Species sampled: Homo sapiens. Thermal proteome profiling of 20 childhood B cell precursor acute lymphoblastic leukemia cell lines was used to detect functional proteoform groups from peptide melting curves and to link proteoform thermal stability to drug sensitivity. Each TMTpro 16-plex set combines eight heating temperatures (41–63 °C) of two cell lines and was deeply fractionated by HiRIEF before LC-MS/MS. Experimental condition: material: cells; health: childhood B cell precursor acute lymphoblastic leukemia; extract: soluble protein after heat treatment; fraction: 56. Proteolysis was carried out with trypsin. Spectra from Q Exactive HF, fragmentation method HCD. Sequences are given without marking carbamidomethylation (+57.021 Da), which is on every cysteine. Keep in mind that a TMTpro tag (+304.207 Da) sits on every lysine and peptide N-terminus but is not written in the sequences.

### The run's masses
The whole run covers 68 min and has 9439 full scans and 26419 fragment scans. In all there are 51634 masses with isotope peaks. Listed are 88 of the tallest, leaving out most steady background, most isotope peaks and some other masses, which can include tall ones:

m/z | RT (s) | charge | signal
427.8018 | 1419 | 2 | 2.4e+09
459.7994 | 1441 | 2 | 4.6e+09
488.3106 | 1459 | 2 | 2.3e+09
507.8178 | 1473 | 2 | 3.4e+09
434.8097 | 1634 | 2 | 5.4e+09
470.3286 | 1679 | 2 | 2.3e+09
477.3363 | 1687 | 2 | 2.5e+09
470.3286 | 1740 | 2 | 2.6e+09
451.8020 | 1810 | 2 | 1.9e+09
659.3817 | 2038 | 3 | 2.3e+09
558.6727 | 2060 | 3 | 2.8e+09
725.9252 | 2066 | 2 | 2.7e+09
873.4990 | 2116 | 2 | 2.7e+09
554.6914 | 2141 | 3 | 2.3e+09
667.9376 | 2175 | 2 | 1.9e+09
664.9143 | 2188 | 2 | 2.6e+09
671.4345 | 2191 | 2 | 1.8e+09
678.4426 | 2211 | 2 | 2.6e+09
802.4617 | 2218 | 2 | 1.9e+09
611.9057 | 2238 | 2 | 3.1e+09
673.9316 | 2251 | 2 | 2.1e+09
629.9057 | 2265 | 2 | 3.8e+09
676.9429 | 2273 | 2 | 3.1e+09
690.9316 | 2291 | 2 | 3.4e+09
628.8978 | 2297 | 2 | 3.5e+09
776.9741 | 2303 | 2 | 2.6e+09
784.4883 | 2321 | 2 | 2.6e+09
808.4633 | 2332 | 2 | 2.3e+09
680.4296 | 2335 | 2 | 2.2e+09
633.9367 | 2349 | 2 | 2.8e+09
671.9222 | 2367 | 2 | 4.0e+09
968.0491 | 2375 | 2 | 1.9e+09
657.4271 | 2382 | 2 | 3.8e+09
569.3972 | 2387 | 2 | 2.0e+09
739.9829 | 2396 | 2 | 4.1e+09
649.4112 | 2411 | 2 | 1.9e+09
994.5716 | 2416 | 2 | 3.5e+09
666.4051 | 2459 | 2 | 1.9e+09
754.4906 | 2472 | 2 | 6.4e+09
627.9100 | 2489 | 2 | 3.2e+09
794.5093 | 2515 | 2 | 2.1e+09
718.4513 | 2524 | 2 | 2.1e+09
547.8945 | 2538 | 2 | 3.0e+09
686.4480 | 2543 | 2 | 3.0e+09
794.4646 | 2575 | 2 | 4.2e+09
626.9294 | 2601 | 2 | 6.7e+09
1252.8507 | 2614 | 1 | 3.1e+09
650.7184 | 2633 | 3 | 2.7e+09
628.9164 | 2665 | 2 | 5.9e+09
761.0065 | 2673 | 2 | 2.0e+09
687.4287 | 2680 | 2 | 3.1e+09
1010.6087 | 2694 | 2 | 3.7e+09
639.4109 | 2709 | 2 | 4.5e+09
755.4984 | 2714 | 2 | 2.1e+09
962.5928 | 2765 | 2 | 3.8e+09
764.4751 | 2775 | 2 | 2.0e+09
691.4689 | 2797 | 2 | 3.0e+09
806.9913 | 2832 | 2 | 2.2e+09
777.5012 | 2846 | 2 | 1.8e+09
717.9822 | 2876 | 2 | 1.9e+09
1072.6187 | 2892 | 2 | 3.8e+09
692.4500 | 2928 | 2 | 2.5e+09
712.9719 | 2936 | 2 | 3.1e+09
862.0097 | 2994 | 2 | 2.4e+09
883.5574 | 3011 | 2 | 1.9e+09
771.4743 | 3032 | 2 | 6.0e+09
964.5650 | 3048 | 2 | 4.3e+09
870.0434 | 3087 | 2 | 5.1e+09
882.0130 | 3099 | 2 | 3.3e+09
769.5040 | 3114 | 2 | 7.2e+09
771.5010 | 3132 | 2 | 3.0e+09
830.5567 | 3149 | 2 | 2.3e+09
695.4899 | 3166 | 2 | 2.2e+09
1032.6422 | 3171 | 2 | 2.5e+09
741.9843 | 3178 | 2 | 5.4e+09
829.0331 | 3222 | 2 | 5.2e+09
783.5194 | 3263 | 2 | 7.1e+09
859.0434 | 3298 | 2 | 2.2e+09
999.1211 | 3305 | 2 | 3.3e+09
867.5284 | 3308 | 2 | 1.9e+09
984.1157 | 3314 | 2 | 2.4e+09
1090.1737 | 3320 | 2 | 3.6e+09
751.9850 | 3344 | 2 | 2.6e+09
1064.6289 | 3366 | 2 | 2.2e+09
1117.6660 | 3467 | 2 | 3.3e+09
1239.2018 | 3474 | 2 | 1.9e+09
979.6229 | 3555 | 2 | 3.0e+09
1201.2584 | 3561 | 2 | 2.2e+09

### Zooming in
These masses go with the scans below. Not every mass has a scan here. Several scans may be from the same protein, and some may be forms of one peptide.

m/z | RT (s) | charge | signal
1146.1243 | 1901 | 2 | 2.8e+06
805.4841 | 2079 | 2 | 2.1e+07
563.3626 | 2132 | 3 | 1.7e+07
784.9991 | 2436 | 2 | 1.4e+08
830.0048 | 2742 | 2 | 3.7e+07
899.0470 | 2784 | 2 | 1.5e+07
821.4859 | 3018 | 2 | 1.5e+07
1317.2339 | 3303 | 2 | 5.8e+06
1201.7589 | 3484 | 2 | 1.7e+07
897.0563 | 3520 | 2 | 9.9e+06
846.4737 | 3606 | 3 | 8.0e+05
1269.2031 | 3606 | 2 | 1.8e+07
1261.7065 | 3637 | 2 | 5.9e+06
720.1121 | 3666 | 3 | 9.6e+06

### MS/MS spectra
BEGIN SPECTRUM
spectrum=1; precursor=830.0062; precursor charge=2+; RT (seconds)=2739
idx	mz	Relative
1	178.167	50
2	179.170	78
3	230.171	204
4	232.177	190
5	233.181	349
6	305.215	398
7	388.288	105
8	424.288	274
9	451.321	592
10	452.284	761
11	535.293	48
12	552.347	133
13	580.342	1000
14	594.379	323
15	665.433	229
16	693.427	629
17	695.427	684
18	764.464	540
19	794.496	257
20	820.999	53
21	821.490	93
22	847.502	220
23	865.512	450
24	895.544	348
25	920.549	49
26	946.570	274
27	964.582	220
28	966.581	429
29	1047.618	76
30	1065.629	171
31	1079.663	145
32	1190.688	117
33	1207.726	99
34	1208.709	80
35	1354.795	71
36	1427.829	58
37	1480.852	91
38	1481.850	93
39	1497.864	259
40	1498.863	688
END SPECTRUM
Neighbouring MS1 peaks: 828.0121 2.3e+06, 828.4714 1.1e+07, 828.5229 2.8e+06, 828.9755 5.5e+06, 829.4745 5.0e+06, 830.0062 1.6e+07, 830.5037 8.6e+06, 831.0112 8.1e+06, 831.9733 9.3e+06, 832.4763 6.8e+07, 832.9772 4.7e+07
Interpretation: FQIATVTE[+14.0157]K - 90%
Source protein: Proteasome subunit beta type-4 (PSMB4, P28070)
Ions assigned:
- intact tag, 305.22
- a1, 424.29
- y1, 451.32
- b1, 452.28
- a2, 552.35
- b2, 580.34
- y2, 594.38
- a3, 665.43
- b3, 693.43
- y3, 695.43
- b4, 764.46
- y4, 794.50
- precursor-H2O++, 821.00
- precursor-NH3++, 821.49
- b5-H2O, 847.50
- b5, 865.51
- y5, 895.54
- b6-H2O, 946.57
- b6, 964.58
- y6, 966.58
- b7-H2O, 1047.62
- b7, 1065.63
- y7, 1079.66
- y8, 1207.73

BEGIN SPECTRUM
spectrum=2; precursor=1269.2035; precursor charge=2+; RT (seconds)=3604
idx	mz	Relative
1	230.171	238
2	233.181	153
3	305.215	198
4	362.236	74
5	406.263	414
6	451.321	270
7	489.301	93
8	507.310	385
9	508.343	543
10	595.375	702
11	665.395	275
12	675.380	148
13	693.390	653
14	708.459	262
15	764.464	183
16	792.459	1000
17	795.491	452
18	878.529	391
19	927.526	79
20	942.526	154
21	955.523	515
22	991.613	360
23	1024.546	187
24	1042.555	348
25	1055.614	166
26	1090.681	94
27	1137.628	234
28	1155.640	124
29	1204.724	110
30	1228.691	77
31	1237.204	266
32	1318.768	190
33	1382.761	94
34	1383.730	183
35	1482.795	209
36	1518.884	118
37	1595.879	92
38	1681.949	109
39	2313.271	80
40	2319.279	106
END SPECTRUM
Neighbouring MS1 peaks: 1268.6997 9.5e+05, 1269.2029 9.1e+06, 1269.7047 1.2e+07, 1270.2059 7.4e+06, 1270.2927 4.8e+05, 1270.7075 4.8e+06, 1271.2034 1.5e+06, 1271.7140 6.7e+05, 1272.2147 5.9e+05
Interpretation: TTWVYSINNVLM[+15.9949]SLSGK - 99%
Source protein: Mitogen-activated protein kinase kinase kinase kinase 1 (MAP4K1, Q92918)
Ions assigned:
- intact tag, 305.22
- b1, 406.26
- y1, 451.32
- b2-H2O, 489.30
- b2, 507.31
- y2, 508.34
- y3, 595.38
- a3, 665.40
- b3-H2O, 675.38
- b3, 693.39
- y4, 708.46
- a4, 764.46
- b4, 792.46
- y5, 795.49
- y6-CH4SO, 878.53
- a5, 927.53
- y6, 942.53
- b5, 955.52
- y7-CH4SO, 991.61
- b6-H2O, 1024.55
- b6, 1042.56
- y7, 1055.61
- y8-CH4SO, 1090.68
- b7-H2O, 1137.63
- b7, 1155.64
- y9-CH4SO, 1204.72
- precursor-CH4SO++, 1237.20
- y10-CH4SO, 1318.77
- y10, 1382.76
- b9, 1383.73
- b10, 1482.80
- y12-CH4SO, 1518.88
- b11, 1595.88
- y13-CH4SO, 1681.95

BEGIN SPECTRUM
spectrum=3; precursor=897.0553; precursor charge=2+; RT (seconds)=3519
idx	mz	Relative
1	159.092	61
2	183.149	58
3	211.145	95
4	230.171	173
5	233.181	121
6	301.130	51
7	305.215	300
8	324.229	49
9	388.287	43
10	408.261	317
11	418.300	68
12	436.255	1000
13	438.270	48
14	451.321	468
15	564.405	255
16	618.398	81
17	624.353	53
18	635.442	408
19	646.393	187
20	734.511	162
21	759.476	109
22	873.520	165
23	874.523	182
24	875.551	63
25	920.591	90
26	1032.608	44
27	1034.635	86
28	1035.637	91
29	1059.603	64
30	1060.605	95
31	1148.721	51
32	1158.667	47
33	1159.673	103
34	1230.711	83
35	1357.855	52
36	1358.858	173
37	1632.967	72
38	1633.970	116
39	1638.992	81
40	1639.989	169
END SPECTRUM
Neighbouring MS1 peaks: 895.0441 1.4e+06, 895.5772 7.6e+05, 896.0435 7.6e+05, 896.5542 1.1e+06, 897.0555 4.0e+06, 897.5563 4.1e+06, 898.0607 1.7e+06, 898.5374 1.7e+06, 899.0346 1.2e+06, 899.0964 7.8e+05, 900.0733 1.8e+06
Interpretation: MPLLNWVALK - 99%
Source protein: Formin-like protein 1 (FMNL1, O95466)
Ions assigned:
- imm. W, 159.09
- int. PL-CO, 183.15
- int. PL, 211.15
- int. NW, 301.13
- intact tag, 305.22
- int. PLL, 324.23
- a1, 408.26
- b1, 436.26
- int. PLLN, 438.27
- y1, 451.32
- y2, 564.41
- a3, 618.40
- int. PLLNW, 624.35
- y3, 635.44
- b3, 646.39
- y4, 734.51
- b4, 759.48
- b5, 873.52
- b5 13C, 874.52
- y5, 920.59
- y6, 1034.64
- y6 13C, 1035.64
- b6, 1059.60
- b7, 1158.67
- y9, 1357.86

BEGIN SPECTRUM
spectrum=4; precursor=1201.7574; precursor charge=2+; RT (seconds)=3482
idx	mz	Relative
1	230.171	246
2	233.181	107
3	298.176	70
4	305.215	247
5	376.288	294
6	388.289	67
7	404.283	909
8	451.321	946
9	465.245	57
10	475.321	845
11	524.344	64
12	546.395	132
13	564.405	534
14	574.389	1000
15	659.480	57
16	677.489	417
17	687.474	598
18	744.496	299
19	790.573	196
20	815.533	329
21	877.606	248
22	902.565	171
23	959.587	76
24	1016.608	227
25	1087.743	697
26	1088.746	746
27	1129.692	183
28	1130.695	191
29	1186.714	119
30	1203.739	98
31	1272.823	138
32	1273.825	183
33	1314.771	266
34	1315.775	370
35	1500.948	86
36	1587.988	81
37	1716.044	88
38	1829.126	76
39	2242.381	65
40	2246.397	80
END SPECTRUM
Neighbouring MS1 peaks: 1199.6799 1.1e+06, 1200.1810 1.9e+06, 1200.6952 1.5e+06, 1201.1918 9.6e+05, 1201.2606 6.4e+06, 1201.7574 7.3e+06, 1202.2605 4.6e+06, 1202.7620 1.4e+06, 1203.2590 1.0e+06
Interpretation: VAVLGASGGIGQPLSLLLK selected as M+1 - 85%; else VAVLGASGGIGQ[+0.9840]PLSLLLK - 5%
Source protein: Malate dehydrogenase, mitochondrial (MDH2, P40926)
Ions assigned (best match):
- int. PLS, 298.18
- intact tag, 305.22
- a1, 376.29
- b1, 404.28
- y1, 451.32
- b2, 475.32
- int. PLSLL, 524.34
- a3, 546.40
- y2, 564.41
- b3, 574.39
- y3-H2O, 659.48
- y3, 677.49
- b4, 687.47
- b5, 744.50
- y4, 790.57
- b6, 815.53
- y5, 877.61
- b7, 902.57
- b8, 959.59
- b9, 1016.61
- y7, 1087.74
- y7 13C, 1088.75
- b10, 1129.69
- b10 13C, 1130.70
- b11, 1186.71
- y9, 1272.82
- y9 13C, 1273.83
- b12, 1314.77
- b12 13C, 1315.78

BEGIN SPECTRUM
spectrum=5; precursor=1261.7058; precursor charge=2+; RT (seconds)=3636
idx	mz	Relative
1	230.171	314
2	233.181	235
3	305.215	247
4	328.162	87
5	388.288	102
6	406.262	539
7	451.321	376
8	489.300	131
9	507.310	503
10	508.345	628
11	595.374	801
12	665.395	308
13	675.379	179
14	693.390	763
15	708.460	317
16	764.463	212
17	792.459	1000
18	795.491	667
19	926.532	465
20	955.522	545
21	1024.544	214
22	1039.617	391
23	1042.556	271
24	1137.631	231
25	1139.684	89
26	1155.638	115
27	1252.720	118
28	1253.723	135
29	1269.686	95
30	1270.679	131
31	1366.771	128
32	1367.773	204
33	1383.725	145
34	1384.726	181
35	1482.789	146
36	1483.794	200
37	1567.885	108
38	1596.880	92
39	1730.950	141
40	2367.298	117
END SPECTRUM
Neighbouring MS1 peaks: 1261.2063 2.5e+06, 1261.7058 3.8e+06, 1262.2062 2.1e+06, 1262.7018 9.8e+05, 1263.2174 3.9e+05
Interpretation: TTWVYSINNVLMSLSGK selected as M+1 - 95%
Source protein: Mitogen-activated protein kinase kinase kinase kinase 1 (MAP4K1, Q92918)
Ions assigned:
- intact tag, 305.22
- int. NNV, 328.16
- b1, 406.26
- y1, 451.32
- b2-H2O, 489.30
- b2, 507.31
- y2, 508.35
- y3, 595.37
- a3, 665.40
- b3-H2O, 675.38
- b3, 693.39
- y4, 708.46
- a4, 764.46
- b4, 792.46
- y5, 795.49
- y6, 926.53
- b5, 955.52
- b6-H2O, 1024.54
- y7, 1039.62
- b6, 1042.56
- b7-H2O, 1137.63
- b7, 1155.64
- y9, 1252.72
- y9 13C, 1253.72
- b8, 1269.69
- b8 13C, 1270.68
- y10, 1366.77
- y10 13C, 1367.77
- b9, 1383.73
- b9 13C, 1384.73
- b10, 1482.79
- b10 13C, 1483.79

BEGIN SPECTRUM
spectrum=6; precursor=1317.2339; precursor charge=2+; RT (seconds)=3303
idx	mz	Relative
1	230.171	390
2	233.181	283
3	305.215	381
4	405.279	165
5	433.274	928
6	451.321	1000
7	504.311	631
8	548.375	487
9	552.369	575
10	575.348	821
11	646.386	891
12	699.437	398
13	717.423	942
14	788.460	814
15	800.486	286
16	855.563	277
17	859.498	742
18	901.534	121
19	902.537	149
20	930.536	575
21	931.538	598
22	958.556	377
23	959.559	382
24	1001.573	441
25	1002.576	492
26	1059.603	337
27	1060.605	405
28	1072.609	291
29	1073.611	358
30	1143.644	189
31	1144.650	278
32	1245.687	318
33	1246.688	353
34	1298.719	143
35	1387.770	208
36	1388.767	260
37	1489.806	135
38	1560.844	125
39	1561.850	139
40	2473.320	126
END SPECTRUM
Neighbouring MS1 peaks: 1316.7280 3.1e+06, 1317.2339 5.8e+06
Interpretation: QAAAAAAAAAATAAWTGTTFTK selected as M+2 - 99%
Source protein: Zinc finger RNA-binding protein (ZFR, Q96KR1)
Ions assigned:
- intact tag, 305.22
- a1, 405.28
- b1, 433.27
- y1, 451.32
- b2, 504.31
- y2, 552.37
- b3, 575.35
- b4, 646.39
- y3, 699.44
- b5, 717.42
- b6, 788.46
- y4, 800.49
- b7, 859.50
- y5, 901.53
- a8, 902.54
- b8, 930.54
- b8 13C, 931.54
- y6, 958.56
- y6 13C, 959.56
- b9, 1001.57
- b9 13C, 1002.58
- y7, 1059.60
- y7 13C, 1060.61
- b10, 1072.61
- b10 13C, 1073.61
- b11, 1143.64
- b11 13C, 1144.65
- y8, 1245.69
- y8 13C, 1246.69

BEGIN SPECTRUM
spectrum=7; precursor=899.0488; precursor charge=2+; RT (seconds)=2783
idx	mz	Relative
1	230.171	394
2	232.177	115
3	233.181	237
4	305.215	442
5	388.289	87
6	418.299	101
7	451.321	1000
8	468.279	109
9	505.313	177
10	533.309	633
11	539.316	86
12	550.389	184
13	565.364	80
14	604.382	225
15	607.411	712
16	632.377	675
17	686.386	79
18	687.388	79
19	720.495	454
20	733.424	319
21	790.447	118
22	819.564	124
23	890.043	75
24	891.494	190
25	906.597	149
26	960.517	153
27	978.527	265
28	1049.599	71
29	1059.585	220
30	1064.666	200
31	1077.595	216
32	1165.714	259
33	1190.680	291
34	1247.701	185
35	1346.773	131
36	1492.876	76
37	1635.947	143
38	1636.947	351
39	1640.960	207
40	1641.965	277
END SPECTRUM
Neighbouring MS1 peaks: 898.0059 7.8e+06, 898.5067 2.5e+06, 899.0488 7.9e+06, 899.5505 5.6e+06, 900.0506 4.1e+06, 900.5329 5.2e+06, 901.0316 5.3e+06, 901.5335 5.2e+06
Interpretation: PMVTGTSVLGVK - 99%
Source protein: Proteasome subunit beta type-4 (PSMB4, P28070)
Ions assigned:
- intact tag, 305.22
- y1, 451.32
- a2, 505.31
- b2, 533.31
- y2, 550.39
- a3, 604.38
- y3, 607.41
- b3, 632.38
- y4, 720.50
- b4, 733.42
- b5, 790.45
- y5, 819.56
- precursor-H2O++, 890.04
- b6, 891.49
- y6, 906.60
- b7-H2O, 960.52
- b7, 978.53
- a8, 1049.60
- b8-H2O, 1059.59
- y8, 1064.67
- b8, 1077.60
- y9, 1165.71
- b9, 1190.68
- b10, 1247.70
- b11, 1346.77

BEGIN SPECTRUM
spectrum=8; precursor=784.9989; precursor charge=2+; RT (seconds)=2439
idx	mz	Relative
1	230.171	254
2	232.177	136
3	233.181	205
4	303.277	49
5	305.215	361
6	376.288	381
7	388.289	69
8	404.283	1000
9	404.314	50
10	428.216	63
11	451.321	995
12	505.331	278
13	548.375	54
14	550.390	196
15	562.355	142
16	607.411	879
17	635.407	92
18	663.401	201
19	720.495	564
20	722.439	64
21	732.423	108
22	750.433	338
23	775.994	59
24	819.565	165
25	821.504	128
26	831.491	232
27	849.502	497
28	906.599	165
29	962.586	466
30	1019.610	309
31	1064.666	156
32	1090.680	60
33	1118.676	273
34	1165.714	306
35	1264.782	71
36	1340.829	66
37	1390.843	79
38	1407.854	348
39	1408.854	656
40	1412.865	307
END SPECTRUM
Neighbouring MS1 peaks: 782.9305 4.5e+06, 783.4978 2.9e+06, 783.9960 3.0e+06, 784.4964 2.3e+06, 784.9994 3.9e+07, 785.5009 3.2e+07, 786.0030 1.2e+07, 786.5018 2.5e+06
Relative to scan 7, this peptide measures about 228.10 Da lighter. Recurring here: that scan's y1, y2, y3, y4, y5, y6, y8 and y9. Shifted by that mass: scan 7's b3 to 404.28 (b1 here), b4 to 505.33 (b2 here), b5 to 562.36 (b3 here), b6 to 663.40 (b4 here), b7 to 750.43 (b5 here).
Interpretation: VTGTSVLGVK - 99%
Source protein: Proteasome subunit beta type-4 (PSMB4, P28070)
Ions assigned:
- intact tag, 305.22
- a1, 376.29
- b1, 404.28
- y1, 451.32
- b2, 505.33
- y2, 550.39
- b3, 562.36
- y3, 607.41
- a4, 635.41
- b4, 663.40
- y4, 720.50
- a5, 722.44
- b5-H2O, 732.42
- b5, 750.43
- precursor-H2O++, 775.99
- y5, 819.57
- a6, 821.50
- b6-H2O, 831.49
- b6, 849.50
- y6, 906.60
- b7, 962.59
- b8, 1019.61
- y8, 1064.67
- a9, 1090.68
- b9, 1118.68
- y9, 1165.71

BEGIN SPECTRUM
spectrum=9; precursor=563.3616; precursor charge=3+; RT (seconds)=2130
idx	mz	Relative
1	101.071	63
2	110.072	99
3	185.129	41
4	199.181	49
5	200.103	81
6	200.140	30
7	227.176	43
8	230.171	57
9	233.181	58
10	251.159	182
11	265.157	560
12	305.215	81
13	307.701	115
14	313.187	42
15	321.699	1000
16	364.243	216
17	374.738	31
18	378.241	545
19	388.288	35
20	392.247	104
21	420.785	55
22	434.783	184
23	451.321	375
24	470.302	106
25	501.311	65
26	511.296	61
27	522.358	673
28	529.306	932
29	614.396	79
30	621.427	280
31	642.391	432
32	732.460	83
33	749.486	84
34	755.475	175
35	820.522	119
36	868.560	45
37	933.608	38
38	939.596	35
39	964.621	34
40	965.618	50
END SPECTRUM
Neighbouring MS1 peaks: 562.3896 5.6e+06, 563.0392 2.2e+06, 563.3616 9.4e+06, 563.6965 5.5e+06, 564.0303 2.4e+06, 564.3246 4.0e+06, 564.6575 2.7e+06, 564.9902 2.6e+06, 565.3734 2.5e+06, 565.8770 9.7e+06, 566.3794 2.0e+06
Interpretation: SHLIIAQVAK - 99%
Source protein: Biotinidase (BTD, P43251)
Ions assigned:
- imm. Q, 101.07
- imm. H, 110.07
- int. IA, 185.13
- int. LI-CO, 199.18
- int. AQ, 200.10
- int. LI, 227.18
- b2++, 265.16
- intact tag, 305.22
- int. IAQ, 313.19
- b3++, 321.70
- b4++, 378.24
- b1, 392.25
- b5++, 434.78
- y1, 451.32
- b6++, 470.30
- a2, 501.31
- b2-H2O, 511.30
- y2, 522.36
- b2, 529.31
- a3, 614.40
- y3, 621.43
- b3, 642.39
- y4-NH3, 732.46
- y4, 749.49
- b4, 755.48
- y5, 820.52
- b5, 868.56
- y6, 933.61
- b6, 939.60

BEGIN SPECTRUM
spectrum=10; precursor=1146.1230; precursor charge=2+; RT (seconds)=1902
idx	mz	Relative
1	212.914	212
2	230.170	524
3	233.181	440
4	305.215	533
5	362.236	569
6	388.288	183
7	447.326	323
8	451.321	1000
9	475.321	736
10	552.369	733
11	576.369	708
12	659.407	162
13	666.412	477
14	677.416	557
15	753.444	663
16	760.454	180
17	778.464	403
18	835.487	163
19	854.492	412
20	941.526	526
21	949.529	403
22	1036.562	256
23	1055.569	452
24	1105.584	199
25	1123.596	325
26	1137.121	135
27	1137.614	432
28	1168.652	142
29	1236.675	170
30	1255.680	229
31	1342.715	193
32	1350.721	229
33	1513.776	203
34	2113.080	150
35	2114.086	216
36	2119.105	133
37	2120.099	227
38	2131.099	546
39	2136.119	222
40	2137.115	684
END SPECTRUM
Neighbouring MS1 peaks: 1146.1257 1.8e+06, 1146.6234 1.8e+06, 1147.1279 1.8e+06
Interpretation: GLTTTGNSSLNSTSNTK - 99%
Source protein: Zinc finger RNA-binding protein (ZFR, Q96KR1)
Ions assigned:
- intact tag, 305.22
- b1, 362.24
- a2, 447.33
- y1, 451.32
- b2, 475.32
- y2, 552.37
- b3, 576.37
- b4-H2O, 659.41
- y3, 666.41
- b4, 677.42
- y4, 753.44
- b5-H2O, 760.45
- b5, 778.46
- b6, 835.49
- y5, 854.49
- y6, 941.53
- b7, 949.53
- b8, 1036.56
- y7, 1055.57
- b9-H2O, 1105.58
- b9, 1123.60
- precursor-H2O++, 1137.12
- precursor-NH3++, 1137.61
- y8, 1168.65
- b10, 1236.68
- y9, 1255.68
- y10, 1342.72
- b11, 1350.72
- y12, 1513.78

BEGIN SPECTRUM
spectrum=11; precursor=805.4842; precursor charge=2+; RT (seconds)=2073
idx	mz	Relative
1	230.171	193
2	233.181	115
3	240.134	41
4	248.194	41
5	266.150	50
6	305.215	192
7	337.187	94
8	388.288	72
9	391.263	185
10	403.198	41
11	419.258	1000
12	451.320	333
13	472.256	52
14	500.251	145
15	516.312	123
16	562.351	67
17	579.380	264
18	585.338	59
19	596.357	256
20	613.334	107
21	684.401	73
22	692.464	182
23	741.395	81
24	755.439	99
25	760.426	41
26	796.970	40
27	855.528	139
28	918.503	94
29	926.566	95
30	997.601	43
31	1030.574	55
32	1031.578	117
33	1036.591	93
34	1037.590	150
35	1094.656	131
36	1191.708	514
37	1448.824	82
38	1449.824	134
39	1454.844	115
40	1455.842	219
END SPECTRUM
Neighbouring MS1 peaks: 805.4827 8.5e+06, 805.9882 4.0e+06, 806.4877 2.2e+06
Interpretation: NPPAAYIQK - 99%
Source protein: Formin-like protein 1 (FMNL1, O95466)
Ions assigned:
- int. PAA, 240.13
- int. PPA, 266.15
- intact tag, 305.22
- int. PPAA, 337.19
- a1, 391.26
- int. PAAY, 403.20
- b1, 419.26
- y1, 451.32
- int. PPAAY, 500.25
- b2, 516.31
- y2-NH3, 562.35
- y2, 579.38
- y8++, 596.36
- int. PPAAYI, 613.33
- b4, 684.40
- y3, 692.46
- b5, 755.44
- precursor-NH3++, 796.97
- y4, 855.53
- b6, 918.50
- y5, 926.57
- y6, 997.60
- b7, 1031.58
- y7, 1094.66
- y8, 1191.71

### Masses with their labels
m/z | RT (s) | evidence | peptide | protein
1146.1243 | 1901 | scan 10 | GLTTTGNSSLNSTSNTK | ZFR
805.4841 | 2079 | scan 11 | NPPAAYIQK | FMNL1
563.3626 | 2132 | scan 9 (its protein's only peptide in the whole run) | SHLIIAQVAK | BTD (rests on one peptide)
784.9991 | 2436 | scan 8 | VTGTSVLGVK | PSMB4
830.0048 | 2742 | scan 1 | FQIATVTE[+14.0157]K | PSMB4
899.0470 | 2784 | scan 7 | PMVTGTSVLGVK | PSMB4
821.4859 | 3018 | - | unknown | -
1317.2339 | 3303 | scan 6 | QAAAAAAAAAATAAWTGTTFTK selected as M+2 | ZFR
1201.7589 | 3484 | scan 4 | VAVLGASGGIGQPLSLLLK selected as M+1 | MDH2
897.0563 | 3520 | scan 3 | MPLLNWVALK | FMNL1
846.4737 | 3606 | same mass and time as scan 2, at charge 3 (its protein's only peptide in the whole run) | TTWVYSINNVLM[+15.9949]SLSGK | MAP4K1 (rests on one peptide)
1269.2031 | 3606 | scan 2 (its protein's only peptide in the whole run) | TTWVYSINNVLM[+15.9949]SLSGK | MAP4K1 (rests on one peptide)
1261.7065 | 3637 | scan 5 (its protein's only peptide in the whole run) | TTWVYSINNVLMSLSGK selected as M+1 | MAP4K1 (rests on one peptide)
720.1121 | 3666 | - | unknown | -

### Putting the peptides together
- Scans 1, 7 and 8: 3 peptides of Proteasome subunit beta type-4 (PSMB4, P28070). These scans cover residues 49-60 and 232-240 of its 264 residues.
- Scans 3 and 11: 2 peptides of Formin-like protein 1 (FMNL1, O95466). These scans cover residues 78-86 and 642-651 of its 1100 residues.
- Scans 6 and 10: 2 peptides of Zinc finger RNA-binding protein (ZFR, Q96KR1). These scans cover residues 289-310 and 468-484 of its 1074 residues.